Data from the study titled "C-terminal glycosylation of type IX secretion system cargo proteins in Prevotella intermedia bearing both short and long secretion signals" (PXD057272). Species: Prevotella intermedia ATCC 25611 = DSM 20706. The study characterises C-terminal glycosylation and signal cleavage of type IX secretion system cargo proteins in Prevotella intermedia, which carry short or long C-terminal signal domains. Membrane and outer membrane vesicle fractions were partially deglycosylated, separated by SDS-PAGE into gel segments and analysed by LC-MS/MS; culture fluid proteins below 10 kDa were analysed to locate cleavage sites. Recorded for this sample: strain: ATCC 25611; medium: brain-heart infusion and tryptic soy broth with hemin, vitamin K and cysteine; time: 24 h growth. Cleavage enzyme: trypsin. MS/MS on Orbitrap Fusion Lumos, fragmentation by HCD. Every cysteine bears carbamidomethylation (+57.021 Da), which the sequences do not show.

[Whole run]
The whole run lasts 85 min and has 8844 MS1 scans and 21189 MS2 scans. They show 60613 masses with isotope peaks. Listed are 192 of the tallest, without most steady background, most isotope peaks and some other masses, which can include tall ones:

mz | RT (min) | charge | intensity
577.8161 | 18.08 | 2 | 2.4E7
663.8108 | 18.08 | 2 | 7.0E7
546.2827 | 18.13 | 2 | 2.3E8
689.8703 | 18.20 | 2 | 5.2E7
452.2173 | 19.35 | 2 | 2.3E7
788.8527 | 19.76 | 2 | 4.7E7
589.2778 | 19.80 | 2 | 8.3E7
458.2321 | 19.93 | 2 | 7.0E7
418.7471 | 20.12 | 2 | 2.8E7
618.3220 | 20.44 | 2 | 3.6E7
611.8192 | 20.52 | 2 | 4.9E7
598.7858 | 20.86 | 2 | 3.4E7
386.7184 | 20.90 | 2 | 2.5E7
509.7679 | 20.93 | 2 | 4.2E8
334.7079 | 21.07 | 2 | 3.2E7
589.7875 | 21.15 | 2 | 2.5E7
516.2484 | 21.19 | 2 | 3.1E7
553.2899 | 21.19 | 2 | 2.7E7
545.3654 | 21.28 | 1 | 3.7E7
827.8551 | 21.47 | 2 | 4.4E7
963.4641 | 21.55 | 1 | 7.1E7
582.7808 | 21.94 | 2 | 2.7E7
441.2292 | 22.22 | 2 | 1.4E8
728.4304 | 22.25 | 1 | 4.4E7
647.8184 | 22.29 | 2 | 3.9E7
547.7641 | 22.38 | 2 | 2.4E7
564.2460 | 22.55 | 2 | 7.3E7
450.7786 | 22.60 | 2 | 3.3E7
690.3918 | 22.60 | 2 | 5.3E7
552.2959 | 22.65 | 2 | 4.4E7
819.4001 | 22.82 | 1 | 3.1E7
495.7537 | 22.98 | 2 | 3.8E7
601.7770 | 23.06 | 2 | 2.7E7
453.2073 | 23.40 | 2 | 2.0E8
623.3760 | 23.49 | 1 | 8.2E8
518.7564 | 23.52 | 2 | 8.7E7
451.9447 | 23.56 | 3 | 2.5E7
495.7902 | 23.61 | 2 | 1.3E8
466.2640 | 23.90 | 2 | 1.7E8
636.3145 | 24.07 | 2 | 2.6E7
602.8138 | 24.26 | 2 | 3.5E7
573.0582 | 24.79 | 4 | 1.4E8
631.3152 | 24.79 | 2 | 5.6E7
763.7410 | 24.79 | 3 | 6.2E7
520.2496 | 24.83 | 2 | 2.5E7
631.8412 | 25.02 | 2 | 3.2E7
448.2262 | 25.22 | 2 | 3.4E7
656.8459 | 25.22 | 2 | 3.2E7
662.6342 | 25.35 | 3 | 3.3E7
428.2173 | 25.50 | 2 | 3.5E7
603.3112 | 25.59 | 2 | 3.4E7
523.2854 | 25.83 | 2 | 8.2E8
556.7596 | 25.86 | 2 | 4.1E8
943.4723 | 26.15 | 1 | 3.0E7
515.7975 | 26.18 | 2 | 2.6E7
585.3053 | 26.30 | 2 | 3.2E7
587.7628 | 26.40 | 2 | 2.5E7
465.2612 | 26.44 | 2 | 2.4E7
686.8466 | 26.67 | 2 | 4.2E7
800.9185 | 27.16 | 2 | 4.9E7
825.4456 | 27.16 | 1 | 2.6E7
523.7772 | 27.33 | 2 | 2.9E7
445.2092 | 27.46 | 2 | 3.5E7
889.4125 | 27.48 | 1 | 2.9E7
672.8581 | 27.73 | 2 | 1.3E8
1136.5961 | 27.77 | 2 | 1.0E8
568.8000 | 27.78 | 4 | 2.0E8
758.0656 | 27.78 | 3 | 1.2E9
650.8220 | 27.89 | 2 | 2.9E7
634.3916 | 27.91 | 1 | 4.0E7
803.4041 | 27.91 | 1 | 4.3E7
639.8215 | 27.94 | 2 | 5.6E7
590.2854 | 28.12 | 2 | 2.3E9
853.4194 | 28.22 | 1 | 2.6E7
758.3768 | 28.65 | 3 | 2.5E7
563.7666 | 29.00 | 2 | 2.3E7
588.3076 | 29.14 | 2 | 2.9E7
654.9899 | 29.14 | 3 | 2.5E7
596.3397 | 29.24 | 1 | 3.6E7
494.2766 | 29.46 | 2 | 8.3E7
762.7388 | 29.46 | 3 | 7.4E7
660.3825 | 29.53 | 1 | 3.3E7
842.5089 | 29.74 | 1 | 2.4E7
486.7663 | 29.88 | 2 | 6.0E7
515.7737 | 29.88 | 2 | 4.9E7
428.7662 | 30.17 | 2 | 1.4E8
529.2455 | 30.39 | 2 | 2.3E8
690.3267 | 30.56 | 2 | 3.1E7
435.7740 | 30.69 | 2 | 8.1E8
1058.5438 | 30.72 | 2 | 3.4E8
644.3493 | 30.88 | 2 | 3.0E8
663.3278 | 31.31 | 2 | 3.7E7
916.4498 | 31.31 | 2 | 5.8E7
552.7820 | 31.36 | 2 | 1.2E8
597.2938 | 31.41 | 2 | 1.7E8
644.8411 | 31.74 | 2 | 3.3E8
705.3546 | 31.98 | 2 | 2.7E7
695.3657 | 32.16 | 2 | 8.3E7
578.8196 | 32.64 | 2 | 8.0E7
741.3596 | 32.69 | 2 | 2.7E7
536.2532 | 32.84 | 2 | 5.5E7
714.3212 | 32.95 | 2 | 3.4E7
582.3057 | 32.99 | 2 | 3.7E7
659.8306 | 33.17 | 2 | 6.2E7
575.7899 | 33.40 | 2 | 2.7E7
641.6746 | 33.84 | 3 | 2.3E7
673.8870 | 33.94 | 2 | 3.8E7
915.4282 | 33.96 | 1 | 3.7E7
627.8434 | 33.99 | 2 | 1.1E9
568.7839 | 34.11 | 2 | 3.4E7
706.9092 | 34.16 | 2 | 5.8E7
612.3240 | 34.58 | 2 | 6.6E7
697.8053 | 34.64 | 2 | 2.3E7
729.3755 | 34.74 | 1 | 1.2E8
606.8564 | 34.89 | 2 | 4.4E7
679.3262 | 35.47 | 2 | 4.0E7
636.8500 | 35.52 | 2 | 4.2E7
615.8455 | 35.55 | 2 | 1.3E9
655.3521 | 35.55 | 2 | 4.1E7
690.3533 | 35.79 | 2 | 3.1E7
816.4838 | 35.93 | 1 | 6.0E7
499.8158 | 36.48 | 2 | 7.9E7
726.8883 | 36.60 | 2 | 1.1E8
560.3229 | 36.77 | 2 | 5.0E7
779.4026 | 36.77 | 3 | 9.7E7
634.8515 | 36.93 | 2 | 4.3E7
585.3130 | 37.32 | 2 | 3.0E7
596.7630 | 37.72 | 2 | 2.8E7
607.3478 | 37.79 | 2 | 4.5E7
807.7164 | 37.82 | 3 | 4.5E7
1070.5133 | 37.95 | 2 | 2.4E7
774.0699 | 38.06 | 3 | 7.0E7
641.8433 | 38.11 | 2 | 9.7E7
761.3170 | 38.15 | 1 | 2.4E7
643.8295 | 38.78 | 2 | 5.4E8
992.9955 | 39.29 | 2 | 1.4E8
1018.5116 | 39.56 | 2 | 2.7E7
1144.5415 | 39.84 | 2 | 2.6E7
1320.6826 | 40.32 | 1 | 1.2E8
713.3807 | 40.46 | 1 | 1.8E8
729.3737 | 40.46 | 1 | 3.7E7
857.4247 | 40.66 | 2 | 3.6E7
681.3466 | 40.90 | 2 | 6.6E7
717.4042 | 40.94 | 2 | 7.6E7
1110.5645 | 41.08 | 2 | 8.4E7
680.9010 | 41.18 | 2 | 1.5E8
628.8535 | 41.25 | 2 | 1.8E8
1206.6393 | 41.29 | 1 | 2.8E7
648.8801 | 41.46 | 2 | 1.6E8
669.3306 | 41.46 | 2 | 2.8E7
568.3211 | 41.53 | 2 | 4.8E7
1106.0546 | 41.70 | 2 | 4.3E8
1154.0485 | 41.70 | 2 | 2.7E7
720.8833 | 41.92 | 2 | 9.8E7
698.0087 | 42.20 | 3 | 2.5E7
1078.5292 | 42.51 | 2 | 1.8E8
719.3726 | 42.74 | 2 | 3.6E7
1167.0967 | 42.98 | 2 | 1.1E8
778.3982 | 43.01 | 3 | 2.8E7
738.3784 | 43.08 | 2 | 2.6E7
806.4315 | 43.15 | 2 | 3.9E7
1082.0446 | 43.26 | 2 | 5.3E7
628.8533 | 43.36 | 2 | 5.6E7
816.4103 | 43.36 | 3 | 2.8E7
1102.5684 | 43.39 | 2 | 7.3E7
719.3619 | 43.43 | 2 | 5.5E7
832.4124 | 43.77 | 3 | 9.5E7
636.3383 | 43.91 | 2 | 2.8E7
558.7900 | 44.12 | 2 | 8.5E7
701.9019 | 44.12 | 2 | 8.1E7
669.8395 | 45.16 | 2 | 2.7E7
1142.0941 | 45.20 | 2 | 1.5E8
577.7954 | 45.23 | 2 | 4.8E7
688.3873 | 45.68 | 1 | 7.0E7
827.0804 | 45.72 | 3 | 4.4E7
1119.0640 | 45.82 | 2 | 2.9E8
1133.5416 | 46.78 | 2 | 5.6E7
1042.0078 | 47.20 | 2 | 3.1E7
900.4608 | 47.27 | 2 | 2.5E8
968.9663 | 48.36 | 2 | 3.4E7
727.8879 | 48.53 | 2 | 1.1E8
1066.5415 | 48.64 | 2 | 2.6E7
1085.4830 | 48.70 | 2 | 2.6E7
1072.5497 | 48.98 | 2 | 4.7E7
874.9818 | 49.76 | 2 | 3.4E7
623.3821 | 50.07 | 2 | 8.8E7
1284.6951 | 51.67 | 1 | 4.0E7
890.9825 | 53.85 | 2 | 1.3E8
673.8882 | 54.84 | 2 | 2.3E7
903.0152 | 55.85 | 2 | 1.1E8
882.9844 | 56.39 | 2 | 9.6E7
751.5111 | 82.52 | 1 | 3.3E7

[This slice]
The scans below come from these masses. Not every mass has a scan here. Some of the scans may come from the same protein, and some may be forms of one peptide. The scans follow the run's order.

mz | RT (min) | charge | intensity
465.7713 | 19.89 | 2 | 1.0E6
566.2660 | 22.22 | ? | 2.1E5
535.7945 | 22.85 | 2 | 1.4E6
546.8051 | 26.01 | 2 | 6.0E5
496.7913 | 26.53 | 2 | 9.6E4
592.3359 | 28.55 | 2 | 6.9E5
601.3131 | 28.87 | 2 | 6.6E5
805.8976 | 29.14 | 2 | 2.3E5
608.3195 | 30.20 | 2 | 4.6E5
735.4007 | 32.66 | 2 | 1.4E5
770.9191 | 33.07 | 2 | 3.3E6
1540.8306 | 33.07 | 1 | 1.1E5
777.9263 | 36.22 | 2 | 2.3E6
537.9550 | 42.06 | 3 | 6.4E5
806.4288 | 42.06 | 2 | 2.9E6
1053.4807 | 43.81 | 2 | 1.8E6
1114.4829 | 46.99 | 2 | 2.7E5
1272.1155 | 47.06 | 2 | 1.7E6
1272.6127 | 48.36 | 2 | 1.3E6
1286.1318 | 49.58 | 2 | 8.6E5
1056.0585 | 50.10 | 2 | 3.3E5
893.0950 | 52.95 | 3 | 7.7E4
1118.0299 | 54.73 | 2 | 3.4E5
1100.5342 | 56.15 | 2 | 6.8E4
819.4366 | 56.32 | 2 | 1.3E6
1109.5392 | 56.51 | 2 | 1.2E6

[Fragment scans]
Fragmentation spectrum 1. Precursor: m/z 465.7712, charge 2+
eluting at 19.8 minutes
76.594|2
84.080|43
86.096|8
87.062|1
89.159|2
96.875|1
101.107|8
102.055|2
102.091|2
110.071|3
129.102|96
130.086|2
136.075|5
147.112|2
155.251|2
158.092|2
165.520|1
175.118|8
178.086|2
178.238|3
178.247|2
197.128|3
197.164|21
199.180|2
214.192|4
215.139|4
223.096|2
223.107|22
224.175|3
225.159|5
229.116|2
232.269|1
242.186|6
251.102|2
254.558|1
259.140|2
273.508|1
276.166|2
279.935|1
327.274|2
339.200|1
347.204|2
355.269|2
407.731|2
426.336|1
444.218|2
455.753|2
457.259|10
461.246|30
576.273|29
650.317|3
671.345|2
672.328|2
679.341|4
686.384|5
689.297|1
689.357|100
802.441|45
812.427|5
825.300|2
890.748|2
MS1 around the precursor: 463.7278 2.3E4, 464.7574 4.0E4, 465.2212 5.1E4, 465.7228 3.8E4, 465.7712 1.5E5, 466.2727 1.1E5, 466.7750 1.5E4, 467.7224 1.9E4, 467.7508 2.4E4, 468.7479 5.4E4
Labelled peaks:
ion	m/z
imm K-NH3	84.080
imm L/I	86.096
a1	101.107
y1-NH3	158.092
y1	175.118
a2	214.192
b2-H2O	224.175
b2-NH3	225.159
ID internal	229.116
b2	242.186
y2-NH3	259.140
y2	276.166
a3	327.274
y3	347.204
b3	355.269
y4-NH3	444.218
p-NH3++	457.259
y4	461.246
y5	576.273
y6-H2O	671.345
y6-NH3	672.328
y6	689.357
y7	802.441
Proposed peptide: KIIDNATR
Probability correct: 99%
Source protein: Trypsin (CUC04_01350, A0A2G9IF22)

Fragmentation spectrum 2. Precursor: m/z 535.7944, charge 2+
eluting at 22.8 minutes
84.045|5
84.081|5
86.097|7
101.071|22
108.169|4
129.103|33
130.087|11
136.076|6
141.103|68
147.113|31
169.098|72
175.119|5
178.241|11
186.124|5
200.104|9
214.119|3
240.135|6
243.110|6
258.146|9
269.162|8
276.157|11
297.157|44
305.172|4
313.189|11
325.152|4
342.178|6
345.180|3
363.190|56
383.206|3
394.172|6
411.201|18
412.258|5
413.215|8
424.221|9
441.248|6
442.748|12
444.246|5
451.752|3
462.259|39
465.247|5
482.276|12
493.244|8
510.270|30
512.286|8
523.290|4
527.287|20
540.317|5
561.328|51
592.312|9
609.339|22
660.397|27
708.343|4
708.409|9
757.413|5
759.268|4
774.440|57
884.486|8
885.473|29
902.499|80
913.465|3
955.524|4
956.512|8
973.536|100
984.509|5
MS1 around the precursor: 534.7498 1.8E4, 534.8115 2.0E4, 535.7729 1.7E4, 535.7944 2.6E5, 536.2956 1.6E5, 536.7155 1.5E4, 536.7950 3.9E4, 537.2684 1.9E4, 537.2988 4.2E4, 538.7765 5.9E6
Labelled peaks:
ion	m/z
imm E-H2O	84.045
imm K-NH3	84.081
imm Q	101.071
y1-H2O	129.103
y1-NH3	130.087
a2	141.103
y1	147.113
b2	169.098
NV-CO internal	186.124
AQ internal	200.104
NV internal	214.119
QN internal	243.110
y2-H2O	258.146
a3	269.162
y2	276.157
b3	297.157
NVV internal	313.189
QNV internal	342.178
y3-H2O	345.180
y3	363.190
a4	383.206
b4-NH3	394.172
b4	411.201
NVVV internal	412.258
AQNV internal	413.215
QNVV internal	441.248
y8-H2O++	442.748
y4-H2O	444.246
y8++	451.752
y4	462.259
a5	482.276
b5-NH3	493.244
b5	510.270
p-NH3++	527.287
y5	561.328
b6-NH3	592.312
b6	609.339
y6	660.397
b7	708.409
y7-NH3	757.413
y7	774.440
y8-H2O	884.486
y8-NH3	885.473
y8	902.499
y9-H2O	955.524
y9-NH3	956.512
y9	973.536
Proposed peptide: PAQNVVVSEK
Probability correct: 99%
Source protein: Trypsin (CUC04_01350, A0A2G9IF22)

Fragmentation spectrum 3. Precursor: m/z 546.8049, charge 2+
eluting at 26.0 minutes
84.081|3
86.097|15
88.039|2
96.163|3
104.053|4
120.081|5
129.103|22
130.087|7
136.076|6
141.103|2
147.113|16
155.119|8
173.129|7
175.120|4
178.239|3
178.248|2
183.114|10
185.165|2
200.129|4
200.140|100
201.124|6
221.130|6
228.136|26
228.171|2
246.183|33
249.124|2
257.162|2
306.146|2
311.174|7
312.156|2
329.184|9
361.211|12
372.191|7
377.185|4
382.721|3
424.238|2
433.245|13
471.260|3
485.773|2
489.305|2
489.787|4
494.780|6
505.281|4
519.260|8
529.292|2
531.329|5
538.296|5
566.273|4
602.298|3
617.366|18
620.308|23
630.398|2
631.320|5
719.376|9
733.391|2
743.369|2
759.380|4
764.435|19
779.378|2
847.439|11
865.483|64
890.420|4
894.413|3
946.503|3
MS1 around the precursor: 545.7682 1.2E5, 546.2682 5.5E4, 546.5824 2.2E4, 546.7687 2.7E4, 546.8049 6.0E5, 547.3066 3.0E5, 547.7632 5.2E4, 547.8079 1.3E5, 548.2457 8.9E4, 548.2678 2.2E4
Labelled peaks:
ion	m/z
imm K-NH3	84.081
imm L/I	86.097
imm F	120.081
y1-H2O	129.103
y1-NH3	130.087
y1	147.113
a2	200.140
TF-CO internal	221.130
b2	228.136
y2-H2O	228.171
y2	246.183
TF internal	249.124
GAK internal	257.162
TFG internal	306.146
b3-H2O	311.174
b3-NH3	312.156
b3	329.184
y3	361.211
GAKN[Deamidated] internal	372.191
TFGA internal	377.185
y7++	382.721
y8-H2O++	424.238
y8++	433.245
y4	489.305
y9++	489.787
p-NH3++	538.296
y6	617.366
y7	764.435
b8	847.439
y8	865.483
b9	946.503
Proposed peptide: NITFGAKN[Deamidated]VK
Probability correct: 99%
Source protein: Trypsin (CUC04_01350, A0A2G9IF22)

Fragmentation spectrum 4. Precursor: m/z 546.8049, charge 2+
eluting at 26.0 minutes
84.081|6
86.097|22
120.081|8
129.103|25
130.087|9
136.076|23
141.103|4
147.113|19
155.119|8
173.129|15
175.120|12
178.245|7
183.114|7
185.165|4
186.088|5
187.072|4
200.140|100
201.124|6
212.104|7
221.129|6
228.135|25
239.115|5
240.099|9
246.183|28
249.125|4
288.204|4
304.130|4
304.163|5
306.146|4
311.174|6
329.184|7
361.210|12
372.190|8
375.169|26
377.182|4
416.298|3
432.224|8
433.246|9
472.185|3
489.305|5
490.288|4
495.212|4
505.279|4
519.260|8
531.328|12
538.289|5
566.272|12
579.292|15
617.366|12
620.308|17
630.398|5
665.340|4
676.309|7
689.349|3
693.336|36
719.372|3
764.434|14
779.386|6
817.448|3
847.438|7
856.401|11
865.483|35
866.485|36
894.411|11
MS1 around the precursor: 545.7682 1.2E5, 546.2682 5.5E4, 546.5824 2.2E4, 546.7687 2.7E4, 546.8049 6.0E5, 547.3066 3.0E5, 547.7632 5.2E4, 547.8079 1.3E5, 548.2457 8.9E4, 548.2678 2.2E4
The same precursor as scan 3 and at about the same time. Recurring here: scan 3's y1, y2, y3, y4, y6, y7, y8 and y8++.
Labelled peaks:
ion	m/z
imm K-NH3	84.081
imm L/I	86.097
imm F	120.081
y1-H2O	129.103
y1-NH3	130.087
y1	147.113
a2	200.140
TF-CO internal	221.129
b2	228.135
y2	246.183
TF internal	249.125
TFG internal	306.146
b3-H2O	311.174
b3	329.184
y3	361.210
GAKN[Deamidated] internal	372.190
TFGA internal	377.182
y8++	433.246
y4	489.305
y6	617.366
y7	764.434
b8	847.438
y8	865.483
y8 M+1	866.485
Proposed peptide: NITFGAKN[Deamidated]VK
Probability correct: 99%
Source protein: Trypsin (CUC04_01350, A0A2G9IF22)

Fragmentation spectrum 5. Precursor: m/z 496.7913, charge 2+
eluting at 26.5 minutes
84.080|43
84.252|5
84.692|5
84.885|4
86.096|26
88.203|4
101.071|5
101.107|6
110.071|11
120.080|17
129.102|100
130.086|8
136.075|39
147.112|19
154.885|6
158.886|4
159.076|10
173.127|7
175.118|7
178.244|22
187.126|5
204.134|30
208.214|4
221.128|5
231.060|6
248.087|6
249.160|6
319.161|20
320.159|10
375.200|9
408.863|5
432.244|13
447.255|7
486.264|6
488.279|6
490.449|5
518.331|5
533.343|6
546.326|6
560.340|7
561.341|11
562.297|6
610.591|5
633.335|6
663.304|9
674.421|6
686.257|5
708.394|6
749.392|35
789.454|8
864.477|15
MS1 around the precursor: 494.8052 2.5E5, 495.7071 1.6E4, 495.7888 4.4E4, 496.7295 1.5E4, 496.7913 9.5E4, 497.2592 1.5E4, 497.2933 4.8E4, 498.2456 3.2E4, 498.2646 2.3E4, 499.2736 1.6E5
Labelled peaks:
ion	m/z
imm K-NH3	84.080
imm L/I	86.096
a1	101.107
y1-H2O	129.102
y1-NH3	130.086
imm Y	136.075
y1	147.112
y2	204.134
y3	319.161
GVY internal	320.159
y4	432.244
p-NH3++	488.279
a5	533.343
b5	561.341
b6	674.421
y6	708.394
b7	789.454
y8	864.477
Proposed peptide: KGVYIIN[Deamidated]GK
Probability correct: 99%
Source protein: Trypsin (CUC04_01350, A0A2G9IF22)

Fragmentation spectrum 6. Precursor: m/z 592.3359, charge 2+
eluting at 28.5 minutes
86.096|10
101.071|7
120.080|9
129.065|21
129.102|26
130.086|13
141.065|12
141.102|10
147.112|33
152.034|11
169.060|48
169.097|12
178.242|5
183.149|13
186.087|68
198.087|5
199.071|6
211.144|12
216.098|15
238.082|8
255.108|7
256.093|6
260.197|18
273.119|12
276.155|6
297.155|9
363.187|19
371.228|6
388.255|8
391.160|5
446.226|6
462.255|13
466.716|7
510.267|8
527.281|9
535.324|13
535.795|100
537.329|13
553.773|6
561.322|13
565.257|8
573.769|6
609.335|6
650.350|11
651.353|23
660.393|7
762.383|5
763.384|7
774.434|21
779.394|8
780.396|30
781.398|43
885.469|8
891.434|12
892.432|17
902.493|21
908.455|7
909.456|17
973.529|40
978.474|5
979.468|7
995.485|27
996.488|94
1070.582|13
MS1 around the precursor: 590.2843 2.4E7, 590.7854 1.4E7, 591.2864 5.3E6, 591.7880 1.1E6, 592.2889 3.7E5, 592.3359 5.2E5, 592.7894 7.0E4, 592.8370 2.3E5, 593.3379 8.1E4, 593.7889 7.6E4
Compared with scan 2, the neutral mass is about 113.08 Da heavier. Shared peaks include that scan's y2, y3, y4, y5, y6, y7, y8 and y9.
Labelled peaks:
ion	m/z
imm L/I	86.096
imm Q	101.071
y1-H2O	129.102
y1-NH3	130.086
y1	147.112
a2	183.149
b2	211.144
y2	276.155
PAQ internal	297.155
y3	363.187
y4	462.255
PAQNV internal	510.267
y10-NH3++	527.281
y10++	535.795
y5	561.322
PAQNVV internal	609.335
y6	660.393
y7	774.434
y8-NH3	885.469
y8	902.493
y9	973.529
y10	1070.582
Proposed peptide: LPAQNVVVSEK
Probability correct: 99%
Source protein: Trypsin (CUC04_01350, A0A2G9IF22)

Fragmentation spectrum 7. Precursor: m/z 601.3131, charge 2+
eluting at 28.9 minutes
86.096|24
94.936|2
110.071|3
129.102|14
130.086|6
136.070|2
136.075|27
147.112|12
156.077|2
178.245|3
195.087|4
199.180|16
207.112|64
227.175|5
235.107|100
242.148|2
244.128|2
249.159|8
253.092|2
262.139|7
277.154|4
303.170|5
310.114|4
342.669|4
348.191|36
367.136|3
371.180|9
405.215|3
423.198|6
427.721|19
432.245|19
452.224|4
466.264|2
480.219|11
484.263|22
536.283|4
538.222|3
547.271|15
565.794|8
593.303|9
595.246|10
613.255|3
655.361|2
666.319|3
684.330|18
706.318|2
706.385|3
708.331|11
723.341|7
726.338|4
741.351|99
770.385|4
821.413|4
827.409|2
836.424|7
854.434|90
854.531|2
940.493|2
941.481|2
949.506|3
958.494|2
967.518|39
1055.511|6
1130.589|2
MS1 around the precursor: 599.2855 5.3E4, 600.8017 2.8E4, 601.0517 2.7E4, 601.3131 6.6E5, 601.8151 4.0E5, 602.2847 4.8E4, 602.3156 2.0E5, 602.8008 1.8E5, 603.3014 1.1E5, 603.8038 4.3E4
Labelled peaks:
ion	m/z
imm L/I	86.096
imm H	110.071
y1-H2O	129.102
y1-NH3	130.086
imm Y	136.075
y1	147.112
GH internal	195.087
II-CO internal	199.180
a2	207.112
II internal	227.175
b2	235.107
y2-H2O	244.128
YI-CO internal	249.159
HD internal	253.092
y2	262.139
YI internal	277.154
GHD internal	310.114
y6++	342.669
b3	348.191
GHDG internal	367.136
y7++	371.180
IGHD internal	423.198
y8++	427.721
y4	432.245
y9++	484.263
y5	547.271
y10++	565.794
b6	655.361
y6-H2O	666.319
y6	684.330
y7-H2O	723.341
y7	741.351
b7	770.385
b8	827.409
y8-H2O	836.424
y8	854.434
b9	940.493
y9-H2O	949.506
y9	967.518
b10	1055.511
y10	1130.589
Proposed peptide: AYIIGHDGLDK
Probability correct: 99%
Source protein: Trypsin (CUC04_01350, A0A2G9IF22)

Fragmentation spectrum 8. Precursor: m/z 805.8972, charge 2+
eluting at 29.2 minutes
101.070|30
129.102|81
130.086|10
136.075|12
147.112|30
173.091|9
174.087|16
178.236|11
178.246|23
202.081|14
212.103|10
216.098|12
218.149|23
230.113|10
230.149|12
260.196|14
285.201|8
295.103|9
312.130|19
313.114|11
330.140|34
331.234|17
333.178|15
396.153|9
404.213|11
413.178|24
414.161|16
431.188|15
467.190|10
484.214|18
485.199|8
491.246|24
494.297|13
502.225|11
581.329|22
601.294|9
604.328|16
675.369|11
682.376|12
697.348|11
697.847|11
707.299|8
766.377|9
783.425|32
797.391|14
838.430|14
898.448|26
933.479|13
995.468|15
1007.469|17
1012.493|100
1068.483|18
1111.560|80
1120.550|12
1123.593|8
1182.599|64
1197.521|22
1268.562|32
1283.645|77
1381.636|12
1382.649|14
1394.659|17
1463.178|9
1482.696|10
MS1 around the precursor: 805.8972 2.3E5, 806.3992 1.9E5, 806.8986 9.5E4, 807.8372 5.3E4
Labelled peaks:
ion	m/z
y1-H2O	129.102
y1-NH3	130.086
imm Y	136.075
y1	147.112
y2	218.149
b2	230.149
y3	333.178
y4	404.213
y5	491.246
y6	604.328
y7	675.369
p-NH3++	797.391
y8	838.430
b9	1007.469
y10	1068.483
b10	1120.550
y11	1197.521
y12	1268.562
y13	1381.636
y13 M+1	1382.649
y14	1482.696
Proposed peptide: KTLAEN[Deamidated]DYALSADAK
Probability correct: 95%
Source protein: Trypsin (CUC04_01350, A0A2G9IF22)

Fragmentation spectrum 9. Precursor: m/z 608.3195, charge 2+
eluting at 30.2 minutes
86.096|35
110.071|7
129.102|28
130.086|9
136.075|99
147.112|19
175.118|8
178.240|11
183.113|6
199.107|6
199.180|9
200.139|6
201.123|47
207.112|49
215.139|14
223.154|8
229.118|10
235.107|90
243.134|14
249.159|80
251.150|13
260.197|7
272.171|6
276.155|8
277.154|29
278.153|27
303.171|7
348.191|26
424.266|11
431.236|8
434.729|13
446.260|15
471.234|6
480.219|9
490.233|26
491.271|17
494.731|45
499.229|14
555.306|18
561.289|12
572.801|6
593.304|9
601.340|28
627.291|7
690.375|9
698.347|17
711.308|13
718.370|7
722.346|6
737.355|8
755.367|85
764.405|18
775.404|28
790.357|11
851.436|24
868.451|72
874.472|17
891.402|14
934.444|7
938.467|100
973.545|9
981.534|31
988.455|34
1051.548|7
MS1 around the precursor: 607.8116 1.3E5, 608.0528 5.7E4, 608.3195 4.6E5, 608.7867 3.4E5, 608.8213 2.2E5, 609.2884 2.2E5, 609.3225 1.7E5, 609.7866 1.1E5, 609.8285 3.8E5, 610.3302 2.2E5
Labelled peaks: -
Proposed peptide: no peptide assigned

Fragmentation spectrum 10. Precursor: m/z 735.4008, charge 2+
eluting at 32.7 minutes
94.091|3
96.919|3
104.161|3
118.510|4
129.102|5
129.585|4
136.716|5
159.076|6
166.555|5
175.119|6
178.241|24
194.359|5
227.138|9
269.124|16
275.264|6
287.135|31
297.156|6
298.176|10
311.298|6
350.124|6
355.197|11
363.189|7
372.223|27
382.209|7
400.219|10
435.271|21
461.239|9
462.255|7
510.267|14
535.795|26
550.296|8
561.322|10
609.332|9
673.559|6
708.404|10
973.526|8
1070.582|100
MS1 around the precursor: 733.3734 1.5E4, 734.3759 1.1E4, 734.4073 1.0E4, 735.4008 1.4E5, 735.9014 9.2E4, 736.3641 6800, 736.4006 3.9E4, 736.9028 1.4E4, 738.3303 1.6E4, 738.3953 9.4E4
Relative to scan 6, this peptide measures about 286.13 Da heavier. Shared peaks include scan 6's y3, y4, y5, y9, y10 and y10++.
Labelled peaks:
ion	m/z
y1-H2O	129.102
b2	159.076
b4-H2O	269.124
b4	287.135
PAQ internal	297.156
y3	363.189
a5	372.223
b5-H2O	382.209
b5	400.219
y4	462.255
PAQNV internal	510.267
y10++	535.795
b7-H2O	550.296
y5	561.322
PAQNVV internal	609.332
y9	973.526
y10	1070.582
Proposed peptide: SAAGLPAQNVVVSEK
Probability correct: 99%
Source protein: Trypsin (CUC04_01350, A0A2G9IF22)

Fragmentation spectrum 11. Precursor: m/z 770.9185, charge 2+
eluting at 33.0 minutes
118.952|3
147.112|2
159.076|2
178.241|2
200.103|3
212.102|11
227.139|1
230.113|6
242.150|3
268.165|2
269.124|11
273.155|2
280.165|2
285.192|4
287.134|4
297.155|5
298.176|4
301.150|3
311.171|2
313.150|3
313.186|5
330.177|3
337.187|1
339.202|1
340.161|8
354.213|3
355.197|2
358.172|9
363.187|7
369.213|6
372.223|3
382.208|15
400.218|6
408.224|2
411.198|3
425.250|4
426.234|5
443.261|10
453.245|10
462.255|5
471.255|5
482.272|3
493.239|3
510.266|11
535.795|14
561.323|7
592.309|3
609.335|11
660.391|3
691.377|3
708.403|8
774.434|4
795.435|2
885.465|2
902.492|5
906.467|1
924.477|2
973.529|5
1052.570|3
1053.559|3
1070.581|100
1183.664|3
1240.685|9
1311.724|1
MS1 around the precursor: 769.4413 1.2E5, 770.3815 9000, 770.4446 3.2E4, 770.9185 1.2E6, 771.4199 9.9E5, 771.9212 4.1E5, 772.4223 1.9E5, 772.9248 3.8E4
Against scan 10, this peptide measures about 71.04 Da heavier. Shared peaks include scan 10's y3, y4, y5, y9, y10 and y10++. Shifted by that mass: scan 10's b2 to 230.113 (b3 here), b4 to 358.172 (b5 here), b5 to 471.255 (b6 here).
Labelled peaks:
ion	m/z
y1	147.112
b2	159.076
AQ internal	200.103
b3-H2O	212.102
b3	230.113
AGL internal	242.150
GLP internal	268.165
a4	273.155
SAAG internal	287.134
PAQ internal	297.155
b4	301.150
NVV internal	313.186
a5	330.177
AGLP internal	339.202
b5-H2O	340.161
b5	358.172
y3	363.187
PAQN internal	411.198
a6	443.261
b6-H2O	453.245
y4	462.255
b6	471.255
PAQNV internal	510.266
y10++	535.795
y5	561.323
PAQNVV internal	609.335
y6	660.391
y7	774.434
y8-NH3	885.465
y8	902.492
y9	973.529
y10-H2O	1052.570
y10-NH3	1053.559
y10	1070.581
y11	1183.664
y12	1240.685
y13	1311.724
Proposed peptide: ASAAGLPAQNVVVSEK
Probability correct: 99%
Source protein: Trypsin (CUC04_01350, A0A2G9IF22)

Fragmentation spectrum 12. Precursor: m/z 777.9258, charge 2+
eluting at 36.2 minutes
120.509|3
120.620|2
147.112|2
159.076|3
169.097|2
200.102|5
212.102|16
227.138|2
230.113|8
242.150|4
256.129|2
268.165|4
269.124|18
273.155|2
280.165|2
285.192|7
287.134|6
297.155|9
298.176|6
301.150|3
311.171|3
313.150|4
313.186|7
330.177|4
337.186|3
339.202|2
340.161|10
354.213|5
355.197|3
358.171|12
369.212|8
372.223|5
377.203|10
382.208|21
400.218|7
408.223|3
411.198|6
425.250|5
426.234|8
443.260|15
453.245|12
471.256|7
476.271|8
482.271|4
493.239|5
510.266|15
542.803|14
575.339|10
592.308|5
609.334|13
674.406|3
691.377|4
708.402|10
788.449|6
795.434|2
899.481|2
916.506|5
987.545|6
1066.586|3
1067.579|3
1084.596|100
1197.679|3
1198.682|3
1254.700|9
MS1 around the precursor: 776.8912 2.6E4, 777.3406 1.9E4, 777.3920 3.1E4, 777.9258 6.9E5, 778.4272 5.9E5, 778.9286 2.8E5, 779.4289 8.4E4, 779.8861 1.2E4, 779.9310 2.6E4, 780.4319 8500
Against scan 11, the neutral mass is about 14.01 Da heavier. Shared peaks include scan 11's b2, b3, b4, b5, b6 and y1. Moved by the same mass: that scan's y3 to 377.203, y4 to 476.271, y5 to 575.339, y6 to 674.406, y7 to 788.449.
Labelled peaks:
ion	m/z
y1	147.112
b2	159.076
PA internal	169.097
AQ internal	200.102
b3-H2O	212.102
b3	230.113
AGL internal	242.150
GLP internal	268.165
a4	273.155
SAAG internal	287.134
PAQ internal	297.155
b4	301.150
NVV internal	313.186
a5	330.177
AGLP internal	339.202
b5-H2O	340.161
b5	358.171
y3	377.203
PAQN internal	411.198
a6	443.260
b6-H2O	453.245
b6	471.256
y4	476.271
PAQNV internal	510.266
y10++	542.803
y5	575.339
PAQNVV internal	609.334
y6	674.406
y7	788.449
y8-NH3	899.481
y8	916.506
y9	987.545
y10-H2O	1066.586
y10-NH3	1067.579
y10	1084.596
y11	1197.679
y11 M+1	1198.682
y12	1254.700
Proposed peptide: ASAAGLPAQNVVVSE[Methyl]K
Probability correct: 90%
Source protein: Trypsin (CUC04_01350, A0A2G9IF22)

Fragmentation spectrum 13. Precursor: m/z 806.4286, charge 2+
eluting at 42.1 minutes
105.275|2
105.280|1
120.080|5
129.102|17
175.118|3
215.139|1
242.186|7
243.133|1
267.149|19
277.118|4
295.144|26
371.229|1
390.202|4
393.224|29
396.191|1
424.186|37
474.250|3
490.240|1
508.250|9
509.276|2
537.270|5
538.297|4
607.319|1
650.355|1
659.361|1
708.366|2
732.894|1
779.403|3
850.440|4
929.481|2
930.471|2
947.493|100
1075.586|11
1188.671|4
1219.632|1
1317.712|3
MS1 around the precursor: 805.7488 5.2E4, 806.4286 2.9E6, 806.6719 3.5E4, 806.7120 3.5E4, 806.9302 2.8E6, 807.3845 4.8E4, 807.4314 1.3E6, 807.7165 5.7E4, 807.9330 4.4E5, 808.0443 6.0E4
Labelled peaks:
ion	m/z
imm F	120.080
y1	175.118
EL-CO internal	215.139
LK internal	242.186
EL internal	243.133
a2	267.149
FE internal	277.118
b2	295.144
ELK internal	371.229
y7++	390.202
y3	393.224
a3	396.191
b3	424.186
y9++	474.250
y4-H2O	490.240
y4	508.250
a4	509.276
b4	537.270
y10++	538.297
y5	607.319
y12-H2O++	650.355
y12++	659.361
y6	708.366
y13++	732.894
y7	779.403
y8	850.440
y9-H2O	929.481
y9-NH3	930.471
y9	947.493
y10	1075.586
y11	1188.671
b11	1219.632
y12	1317.712
Proposed peptide: FFELKPAATVDAFR
Probability correct: 99%
Source protein: Trypsin (CUC04_01350, A0A2G9IF22)

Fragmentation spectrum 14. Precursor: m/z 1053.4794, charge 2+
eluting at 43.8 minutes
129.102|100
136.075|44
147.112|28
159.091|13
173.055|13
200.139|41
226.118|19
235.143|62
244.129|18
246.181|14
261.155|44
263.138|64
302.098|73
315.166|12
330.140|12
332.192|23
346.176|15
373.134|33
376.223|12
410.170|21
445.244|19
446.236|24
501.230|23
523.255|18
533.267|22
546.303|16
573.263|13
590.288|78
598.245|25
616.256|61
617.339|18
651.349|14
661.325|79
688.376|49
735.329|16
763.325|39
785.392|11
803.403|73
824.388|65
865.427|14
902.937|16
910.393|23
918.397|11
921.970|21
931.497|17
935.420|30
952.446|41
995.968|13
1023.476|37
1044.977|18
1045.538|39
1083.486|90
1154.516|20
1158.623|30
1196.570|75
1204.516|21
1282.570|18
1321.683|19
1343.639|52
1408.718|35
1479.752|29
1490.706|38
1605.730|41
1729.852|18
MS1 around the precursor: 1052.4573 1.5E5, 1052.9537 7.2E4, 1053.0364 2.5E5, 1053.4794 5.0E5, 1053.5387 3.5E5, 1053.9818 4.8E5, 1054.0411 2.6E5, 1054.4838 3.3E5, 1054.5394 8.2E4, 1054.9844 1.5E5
Labelled peaks:
ion	m/z
y1-H2O	129.102
imm Y	136.075
y1	147.112
b2	173.055
AK internal	200.139
y2-NH3	244.129
y2	261.155
b3	302.098
y3-NH3	315.166
AGSN internal	330.140
y3	332.192
b4	373.134
DFF internal	410.170
y4	446.236
b5	501.230
DFFL internal	523.255
y5	533.267
y6-NH3	573.263
y6	590.288
b6-H2O	598.245
b6	616.256
y7	661.325
a7	735.329
b7	763.325
y8	824.388
y16++	902.937
b8	910.393
y9-NH3	935.420
y9	952.446
y18++	995.968
b9	1023.476
p-NH3++	1044.977
y10	1083.486
b10	1154.516
y11	1196.570
b11	1282.570
y12	1343.639
y13	1490.706
y14	1605.730
Proposed peptide: DGEAKDFFLMQYAGSNANK
Probability correct: 99%
Source protein: Trypsin (CUC04_01350, A0A2G9IF22)
Further peaks fit a co-eluting peptide: YVLSYASYINKDAAGGWVK [z=2] - y2 246.181, b2 263.138, b3 376.223, y5 546.303, y6 617.339, y7 688.376, y8 803.403, y9 931.497, y10 1045.538, y11 1158.623, y12 1321.683, y13 1408.718, y14 1479.752, y16 1729.852

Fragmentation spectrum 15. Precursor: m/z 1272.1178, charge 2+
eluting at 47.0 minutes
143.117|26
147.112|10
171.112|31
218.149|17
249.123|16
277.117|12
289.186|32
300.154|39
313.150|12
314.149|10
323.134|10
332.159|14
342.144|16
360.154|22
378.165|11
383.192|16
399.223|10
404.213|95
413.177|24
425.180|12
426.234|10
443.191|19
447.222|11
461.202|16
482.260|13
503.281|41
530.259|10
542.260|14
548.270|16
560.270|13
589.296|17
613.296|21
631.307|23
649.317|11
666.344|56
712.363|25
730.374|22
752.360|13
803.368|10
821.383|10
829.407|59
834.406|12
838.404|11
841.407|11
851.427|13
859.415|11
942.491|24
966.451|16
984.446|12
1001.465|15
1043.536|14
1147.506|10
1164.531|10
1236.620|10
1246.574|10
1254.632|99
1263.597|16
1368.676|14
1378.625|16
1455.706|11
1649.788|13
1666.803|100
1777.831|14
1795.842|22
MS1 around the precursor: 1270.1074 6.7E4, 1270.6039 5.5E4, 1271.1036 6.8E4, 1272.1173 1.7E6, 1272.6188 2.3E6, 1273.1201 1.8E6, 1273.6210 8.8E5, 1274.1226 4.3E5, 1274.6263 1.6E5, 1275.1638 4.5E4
Labelled peaks:
ion	m/z
a2	143.117
y1	147.112
b2	171.112
y2	218.149
FT internal	249.123
EF internal	277.117
y3	289.186
b3	300.154
PNT internal	313.150
EFT-H2O internal	360.154
EFT internal	378.165
y4	404.213
PNSN internal	413.177
PNTL internal	426.234
b4	447.222
y5	503.281
b5-H2O	530.259
b5	548.270
PNTLY internal	589.296
b6-H2O	631.307
b6	649.317
y6	666.344
b7-H2O	730.374
PNTLYY internal	752.360
y7	829.407
b8-H2O	859.415
y8	942.491
y9	1043.536
y11-H2O	1236.620
y11	1254.632
p-NH3++	1263.597
y12	1368.676
y13	1455.706
y15-NH3	1649.788
y15	1666.803
y16-H2O	1777.831
y16	1795.842
Proposed peptide: GIEFTTVEPNSNPNTLYYVDAAK
Probability correct: 99%
Source protein: Trypsin (CUC04_01350, A0A2G9IF22)

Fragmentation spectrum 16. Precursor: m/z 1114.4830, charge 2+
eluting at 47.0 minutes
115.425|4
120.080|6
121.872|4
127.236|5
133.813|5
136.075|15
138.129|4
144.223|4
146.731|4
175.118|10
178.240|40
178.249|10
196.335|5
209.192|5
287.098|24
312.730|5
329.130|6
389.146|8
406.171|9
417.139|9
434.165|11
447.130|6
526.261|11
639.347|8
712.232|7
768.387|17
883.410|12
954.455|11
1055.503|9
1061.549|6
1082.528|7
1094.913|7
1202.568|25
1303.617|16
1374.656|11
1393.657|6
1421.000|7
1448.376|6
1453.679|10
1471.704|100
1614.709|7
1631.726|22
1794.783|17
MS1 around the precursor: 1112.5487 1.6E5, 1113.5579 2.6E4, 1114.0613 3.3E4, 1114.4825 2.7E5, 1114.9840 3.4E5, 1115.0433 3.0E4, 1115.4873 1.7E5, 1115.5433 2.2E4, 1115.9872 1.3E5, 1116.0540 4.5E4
Labelled peaks:
ion	m/z
imm F	120.080
imm Y	136.075
y1	175.118
b3	287.098
a4	406.171
b4-NH3	417.139
b4	434.165
y4	526.261
y5	639.347
y6	768.387
y7	883.410
y8	954.455
y9	1055.503
y10	1202.568
y11	1303.617
y12	1374.656
y13-H2O	1453.679
y13	1471.704
y14-NH3	1614.709
y14	1631.726
y15	1794.783
Proposed peptide: GNDFYCPATFTADEISYTR
Probability correct: 99%
Source protein: Trypsin (CUC04_01350, A0A2G9IF22)

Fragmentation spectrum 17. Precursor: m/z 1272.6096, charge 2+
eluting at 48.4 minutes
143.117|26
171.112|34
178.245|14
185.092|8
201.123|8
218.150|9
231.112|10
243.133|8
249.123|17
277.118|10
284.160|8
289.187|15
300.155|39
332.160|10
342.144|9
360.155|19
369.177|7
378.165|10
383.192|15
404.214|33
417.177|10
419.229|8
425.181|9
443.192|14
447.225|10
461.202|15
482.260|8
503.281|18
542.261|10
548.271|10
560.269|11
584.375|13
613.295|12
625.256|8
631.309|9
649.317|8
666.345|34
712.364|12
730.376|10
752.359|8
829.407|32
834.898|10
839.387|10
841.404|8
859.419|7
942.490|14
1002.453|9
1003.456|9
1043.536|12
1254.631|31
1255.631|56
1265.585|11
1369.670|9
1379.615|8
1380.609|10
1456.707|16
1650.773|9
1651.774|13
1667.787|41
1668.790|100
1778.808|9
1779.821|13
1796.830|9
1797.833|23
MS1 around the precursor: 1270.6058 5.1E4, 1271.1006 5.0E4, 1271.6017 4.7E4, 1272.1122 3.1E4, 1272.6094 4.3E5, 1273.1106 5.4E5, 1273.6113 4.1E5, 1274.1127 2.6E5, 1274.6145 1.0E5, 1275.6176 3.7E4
Relative to scan 15, the neutral mass is about 0.98 Da heavier. Recurring here: scan 15's y2, y3, y4, y5, y6, y7, y8 and y9. Moved by the same mass: scan 15's y12 to 1369.670, y15 to 1667.787, y16 to 1796.830.
Labelled peaks:
ion	m/z
a2	143.117
b2	171.112
y2-NH3	201.123
y2	218.150
FT-H2O internal	231.112
IE internal	243.133
FT internal	249.123
EF internal	277.118
y3	289.187
b3	300.155
EFT-H2O internal	360.155
EFT internal	378.165
y4	404.214
a4	419.229
b4	447.225
y5	503.281
b5	548.271
PNSNPN[Deamidated] internal	625.256
b6-H2O	631.309
b6	649.317
y6	666.345
b7-H2O	730.376
y7	829.407
b8-H2O	859.419
y8	942.490
y9	1043.536
y12	1369.670
y15-NH3	1650.773
y15-NH3 M+1	1651.774
y15	1667.787
y16-H2O	1778.808
y16-H2O M+1	1779.821
y16	1796.830
Proposed peptide: GIEFTTVEPNSNPN[Deamidated]TLYYVDAAK
Probability correct: 60%
Lower-ranked matches: GIEFTTVEPNSN[Deamidated]PNTLYYVDAAK, 35%
The doubt is over which residue is modified.
Source protein: Trypsin (CUC04_01350, A0A2G9IF22)

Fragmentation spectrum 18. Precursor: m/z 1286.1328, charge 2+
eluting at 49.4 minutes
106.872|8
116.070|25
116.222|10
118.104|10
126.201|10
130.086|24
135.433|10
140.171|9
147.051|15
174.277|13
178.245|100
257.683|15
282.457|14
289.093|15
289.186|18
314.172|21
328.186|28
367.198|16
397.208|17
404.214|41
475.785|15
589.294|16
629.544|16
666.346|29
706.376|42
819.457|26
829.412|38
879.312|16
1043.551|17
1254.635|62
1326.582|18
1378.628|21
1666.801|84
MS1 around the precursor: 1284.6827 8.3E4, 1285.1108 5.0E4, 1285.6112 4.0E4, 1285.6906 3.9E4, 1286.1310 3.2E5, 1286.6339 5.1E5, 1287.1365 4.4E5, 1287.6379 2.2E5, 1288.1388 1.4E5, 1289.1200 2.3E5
Labelled peaks:
ion	m/z
y1-NH3	130.086
y3	289.186
b3	314.172
y4	404.214
PNTLY internal	589.294
y6	666.346
y7	829.412
y9	1043.551
y11	1254.635
y15	1666.801
Proposed peptide: GIE[Methyl]FTTVE[Methyl]PNSNPNTLYYVDAAK
Probability correct: 40%
Source protein: Trypsin (CUC04_01350, A0A2G9IF22), if the peptide is right

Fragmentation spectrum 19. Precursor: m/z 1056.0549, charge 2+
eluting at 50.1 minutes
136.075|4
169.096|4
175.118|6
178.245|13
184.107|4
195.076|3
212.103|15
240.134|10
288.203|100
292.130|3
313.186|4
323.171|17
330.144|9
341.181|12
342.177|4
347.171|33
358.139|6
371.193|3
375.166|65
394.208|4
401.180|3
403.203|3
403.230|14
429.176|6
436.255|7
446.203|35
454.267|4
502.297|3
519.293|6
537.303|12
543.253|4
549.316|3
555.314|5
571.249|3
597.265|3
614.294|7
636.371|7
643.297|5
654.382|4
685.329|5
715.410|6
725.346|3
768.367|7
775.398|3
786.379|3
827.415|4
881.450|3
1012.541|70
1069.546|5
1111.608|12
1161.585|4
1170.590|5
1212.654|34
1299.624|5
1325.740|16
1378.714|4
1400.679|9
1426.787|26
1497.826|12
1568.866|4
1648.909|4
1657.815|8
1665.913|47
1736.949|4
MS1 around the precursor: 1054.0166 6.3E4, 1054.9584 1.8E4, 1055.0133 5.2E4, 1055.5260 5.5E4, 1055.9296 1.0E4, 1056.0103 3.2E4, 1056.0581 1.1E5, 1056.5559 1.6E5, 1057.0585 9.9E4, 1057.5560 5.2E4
Labelled peaks:
ion	m/z
imm Y	136.075
AP internal	169.096
y1	175.118
a2	184.107
b2-NH3	195.076
b2	212.103
APA internal	240.134
y2	288.203
GYA internal	292.130
AAAV internal	313.186
PAAT internal	341.181
a3	347.171
b3-NH3	358.139
b3	375.166
y3	403.230
b4-NH3	429.176
b4	446.203
PAATI internal	454.267
y4	502.297
b5	543.253
PAATIT internal	555.314
b6-NH3	597.265
b6	614.294
b7	685.329
y7	715.410
b8-H2O	768.367
b8	786.379
b9-H2O	881.450
y10	1012.541
y11	1111.608
y12	1212.654
y13	1325.740
y14	1426.787
y15	1497.826
y16	1568.866
y17	1665.913
y18	1736.949
Proposed peptide: [Delta:H(2)C(2)]-QGYAPAATITVPAEAAAVDLR
Probability correct: 90%
Source protein: Trypsin (CUC04_01350, A0A2G9IF22)

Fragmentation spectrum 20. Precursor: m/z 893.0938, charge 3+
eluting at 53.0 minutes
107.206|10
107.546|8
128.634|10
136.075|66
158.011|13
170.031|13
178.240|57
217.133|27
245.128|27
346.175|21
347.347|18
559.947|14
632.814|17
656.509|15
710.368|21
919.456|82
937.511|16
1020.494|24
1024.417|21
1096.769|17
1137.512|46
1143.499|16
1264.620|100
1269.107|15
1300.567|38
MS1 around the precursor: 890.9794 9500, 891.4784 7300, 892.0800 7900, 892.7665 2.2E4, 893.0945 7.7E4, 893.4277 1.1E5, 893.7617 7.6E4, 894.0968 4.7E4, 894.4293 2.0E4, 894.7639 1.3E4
Labelled peaks:
ion	m/z
imm Y	136.075
PF-CO internal	217.133
PF internal	245.128
PFT internal	346.175
y12++	632.814
y9	919.456
y10	1020.494
b10	1024.417
b11	1137.512
y12	1264.620
b12	1300.567
Proposed peptide: ASDGKTN[Deamidated]YEGLYIPFTPTSIMDGAK
Probability correct: 75%
Source protein: Trypsin (CUC04_01350, A0A2G9IF22), if the peptide is right

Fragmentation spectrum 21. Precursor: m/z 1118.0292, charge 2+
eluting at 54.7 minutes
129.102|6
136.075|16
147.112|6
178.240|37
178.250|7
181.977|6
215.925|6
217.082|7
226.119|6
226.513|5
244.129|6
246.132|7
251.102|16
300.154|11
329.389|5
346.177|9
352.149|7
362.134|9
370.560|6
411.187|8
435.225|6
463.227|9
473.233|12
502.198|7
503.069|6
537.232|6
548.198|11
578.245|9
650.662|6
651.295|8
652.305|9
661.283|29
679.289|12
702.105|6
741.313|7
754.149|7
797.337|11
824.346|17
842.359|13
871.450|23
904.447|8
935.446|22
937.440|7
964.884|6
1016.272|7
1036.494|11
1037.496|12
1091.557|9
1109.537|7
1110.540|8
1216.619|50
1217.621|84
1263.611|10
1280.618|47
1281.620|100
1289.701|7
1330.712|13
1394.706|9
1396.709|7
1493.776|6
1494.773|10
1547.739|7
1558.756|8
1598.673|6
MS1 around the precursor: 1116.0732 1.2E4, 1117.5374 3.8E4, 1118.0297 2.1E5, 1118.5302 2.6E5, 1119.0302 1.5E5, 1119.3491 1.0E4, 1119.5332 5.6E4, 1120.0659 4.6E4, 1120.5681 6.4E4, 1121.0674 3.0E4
Labelled peaks:
ion	m/z
y1-H2O	129.102
imm Y	136.075
y1	147.112
b2	217.082
EGL internal	300.154
PFT internal	346.177
a3	352.149
b3-H2O	362.134
y5-CH4SO	473.233
y5	537.232
b5-H2O	548.198
a6	651.295
b6-H2O	661.283
b6	679.289
b7-H2O	824.346
b7	842.359
y9-CH4SO	871.450
y9	935.446
y10	1036.494
y10 M+1	1037.496
y12-CH4SO	1216.619
y12	1280.618
Proposed peptide: TN[Deamidated]YEGLYIPFTPTSIM[Oxidation]DGAK
Probability correct: 90%
Source protein: Trypsin (CUC04_01350, A0A2G9IF22)

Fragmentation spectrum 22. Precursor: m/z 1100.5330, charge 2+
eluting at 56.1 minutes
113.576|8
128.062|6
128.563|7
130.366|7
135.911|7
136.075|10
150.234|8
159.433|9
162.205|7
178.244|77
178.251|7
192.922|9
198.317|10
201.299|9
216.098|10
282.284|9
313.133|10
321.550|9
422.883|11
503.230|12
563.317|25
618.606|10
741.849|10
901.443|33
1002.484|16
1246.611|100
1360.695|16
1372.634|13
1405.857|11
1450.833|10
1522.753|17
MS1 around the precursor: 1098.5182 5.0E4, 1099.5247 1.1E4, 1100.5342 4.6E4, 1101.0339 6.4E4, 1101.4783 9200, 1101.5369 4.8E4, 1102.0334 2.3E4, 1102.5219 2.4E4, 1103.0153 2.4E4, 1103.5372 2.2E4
Labelled peaks:
ion	m/z
imm Y	136.075
b2	216.098
y5	503.230
y9	901.443
y10	1002.484
y12	1246.611
y14	1522.753
Proposed peptide: TNYEGLYIPFTPTSIMD[Dehydrated]GAK
Probability correct: 30%
Source protein: Trypsin (CUC04_01350, A0A2G9IF22), if the peptide is right

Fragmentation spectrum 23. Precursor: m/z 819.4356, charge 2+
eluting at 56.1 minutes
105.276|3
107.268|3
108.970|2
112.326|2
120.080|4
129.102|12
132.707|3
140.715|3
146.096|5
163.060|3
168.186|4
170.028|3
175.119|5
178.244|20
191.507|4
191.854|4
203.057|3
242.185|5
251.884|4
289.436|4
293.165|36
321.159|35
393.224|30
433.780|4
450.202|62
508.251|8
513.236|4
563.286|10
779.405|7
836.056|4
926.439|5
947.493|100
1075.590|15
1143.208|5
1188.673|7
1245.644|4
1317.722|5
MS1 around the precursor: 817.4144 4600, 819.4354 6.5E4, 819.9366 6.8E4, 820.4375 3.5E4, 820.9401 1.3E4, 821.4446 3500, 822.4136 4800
Relative to scan 13, this peptide measures about 26.01 Da heavier. The peaks in common include that scan's y1, y3, y4, y7, y9, y10, y11 and y12. Moved by the same mass: that scan's b2 to 321.159, b3 to 450.202, b4 to 563.286, b11 to 1245.644.
Labelled peaks:
ion	m/z
imm F	120.080
a1	146.096
y1	175.119
LK internal	242.185
a2	293.165
b2	321.159
y3	393.224
b3	450.202
y4	508.251
b4	563.286
y7	779.405
y9	947.493
y10	1075.590
y11	1188.673
b11	1245.644
y12	1317.722
Proposed peptide: [Delta:H(2)C(2)]-FFELKPAATVDAFR
Probability correct: 85%
Source protein: Trypsin (CUC04_01350, A0A2G9IF22)

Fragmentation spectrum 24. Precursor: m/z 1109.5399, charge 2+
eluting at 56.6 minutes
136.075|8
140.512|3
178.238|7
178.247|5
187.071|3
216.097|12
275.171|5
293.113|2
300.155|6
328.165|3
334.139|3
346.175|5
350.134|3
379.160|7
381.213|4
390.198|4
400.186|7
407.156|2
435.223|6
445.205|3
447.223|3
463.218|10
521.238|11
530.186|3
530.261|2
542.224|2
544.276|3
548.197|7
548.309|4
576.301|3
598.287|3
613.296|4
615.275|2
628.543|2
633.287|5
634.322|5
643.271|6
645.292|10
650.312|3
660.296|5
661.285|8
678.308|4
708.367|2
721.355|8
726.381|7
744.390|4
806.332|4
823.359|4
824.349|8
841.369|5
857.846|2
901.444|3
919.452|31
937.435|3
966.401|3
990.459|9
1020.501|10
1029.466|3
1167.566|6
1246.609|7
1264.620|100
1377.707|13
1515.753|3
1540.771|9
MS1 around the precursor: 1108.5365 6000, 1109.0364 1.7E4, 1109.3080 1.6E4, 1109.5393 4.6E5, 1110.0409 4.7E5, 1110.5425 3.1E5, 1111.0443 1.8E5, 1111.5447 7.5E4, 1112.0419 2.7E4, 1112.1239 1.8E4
Labelled peaks:
ion	m/z
imm Y	136.075
EG internal	187.071
b2	216.097
y3	275.171
YE internal	293.113
EGL internal	300.155
PFT-H2O internal	328.165
PFT internal	346.175
YEG internal	350.134
b3	379.160
y4	390.198
NYE internal	407.156
FTPT internal	447.223
YEGL internal	463.218
y5	521.238
PTSIM internal	530.261
PFTPT internal	544.276
b5-NH3	548.197
y6	634.322
PTSIMD internal	645.292
a6	650.312
b6-H2O	660.296
b6-NH3	661.285
b6	678.308
y7	721.355
b7-H2O	823.359
b7-NH3	824.349
b7	841.369
y9-H2O	901.444
y9	919.452
b8-NH3	937.435
y10	1020.501
y11	1167.566
y12-H2O	1246.609
y12	1264.620
y13	1377.707
y14	1540.771
Proposed peptide: TNYEGLYIPFTPTSIMDGAK
Probability correct: 99%
Source protein: Trypsin (CUC04_01350, A0A2G9IF22)

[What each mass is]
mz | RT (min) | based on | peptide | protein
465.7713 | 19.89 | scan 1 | KIIDNATR | Trypsin (A0A2G9IF22)
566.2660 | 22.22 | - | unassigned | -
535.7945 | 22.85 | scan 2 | PAQNVVVSEK | Trypsin (A0A2G9IF22)
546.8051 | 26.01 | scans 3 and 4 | NITFGAKN[Deamidated]VK | Trypsin (A0A2G9IF22)
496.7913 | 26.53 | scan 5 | KGVYIIN[Deamidated]GK | Trypsin (A0A2G9IF22)
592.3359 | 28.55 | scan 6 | LPAQNVVVSEK | Trypsin (A0A2G9IF22)
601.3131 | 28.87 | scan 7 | AYIIGHDGLDK | Trypsin (A0A2G9IF22)
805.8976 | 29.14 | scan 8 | KTLAEN[Deamidated]DYALSADAK | Trypsin (A0A2G9IF22)
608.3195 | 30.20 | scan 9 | unassigned | -
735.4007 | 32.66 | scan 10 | SAAGLPAQNVVVSEK | Trypsin (A0A2G9IF22)
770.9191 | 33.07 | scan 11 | ASAAGLPAQNVVVSEK | Trypsin (A0A2G9IF22)
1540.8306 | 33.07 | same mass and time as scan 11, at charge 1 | ASAAGLPAQNVVVSEK | Trypsin (A0A2G9IF22)
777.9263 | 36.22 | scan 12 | ASAAGLPAQNVVVSE[Methyl]K | Trypsin (A0A2G9IF22)
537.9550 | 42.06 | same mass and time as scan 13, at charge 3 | FFELKPAATVDAFR | Trypsin (A0A2G9IF22)
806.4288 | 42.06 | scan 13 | FFELKPAATVDAFR | Trypsin (A0A2G9IF22)
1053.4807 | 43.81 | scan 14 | DGEAKDFFLMQYAGSNANK | Trypsin (A0A2G9IF22)
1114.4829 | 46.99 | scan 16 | GNDFYCPATFTADEISYTR | Trypsin (A0A2G9IF22)
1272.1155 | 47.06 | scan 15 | GIEFTTVEPNSNPNTLYYVDAAK | Trypsin (A0A2G9IF22)
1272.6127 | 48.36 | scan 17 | GIEFTTVEPNSNPN[Deamidated]TLYYVDAAK (site uncertain) | Trypsin (A0A2G9IF22)
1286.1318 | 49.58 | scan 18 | GIE[Methyl]FTTVE[Methyl]PNSNPNTLYYVDAAK (only a guess) | Trypsin (A0A2G9IF22), if the peptide is right
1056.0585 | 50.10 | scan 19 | [Delta:H(2)C(2)]-QGYAPAATITVPAEAAAVDLR | Trypsin (A0A2G9IF22)
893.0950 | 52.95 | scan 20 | ASDGKTN[Deamidated]YEGLYIPFTPTSIMDGAK (uncertain) | Trypsin (A0A2G9IF22), if the peptide is right
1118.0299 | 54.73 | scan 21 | TN[Deamidated]YEGLYIPFTPTSIM[Oxidation]DGAK | Trypsin (A0A2G9IF22)
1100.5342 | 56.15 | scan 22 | TNYEGLYIPFTPTSIMD[Dehydrated]GAK (only a guess) | Trypsin (A0A2G9IF22), if the peptide is right
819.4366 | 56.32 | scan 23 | [Delta:H(2)C(2)]-FFELKPAATVDAFR | Trypsin (A0A2G9IF22)
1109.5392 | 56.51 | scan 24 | TNYEGLYIPFTPTSIMDGAK | Trypsin (A0A2G9IF22)

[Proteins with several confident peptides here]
- Scans 1, 2, 3, 4, 5, 6, 7, 8, 10, 11, 12, 13, 14, 15, 16, 17, 19, 21, 23 and 24: 15 peptides of Trypsin (CUC04_01350, A0A2G9IF22). These scans cover residues 753-812, 821-839, 849-868, 876-894, 922-938, 956-995 and 1037-1045 of its 1050 residues. Scans 18, 20 and 22 may belong here too.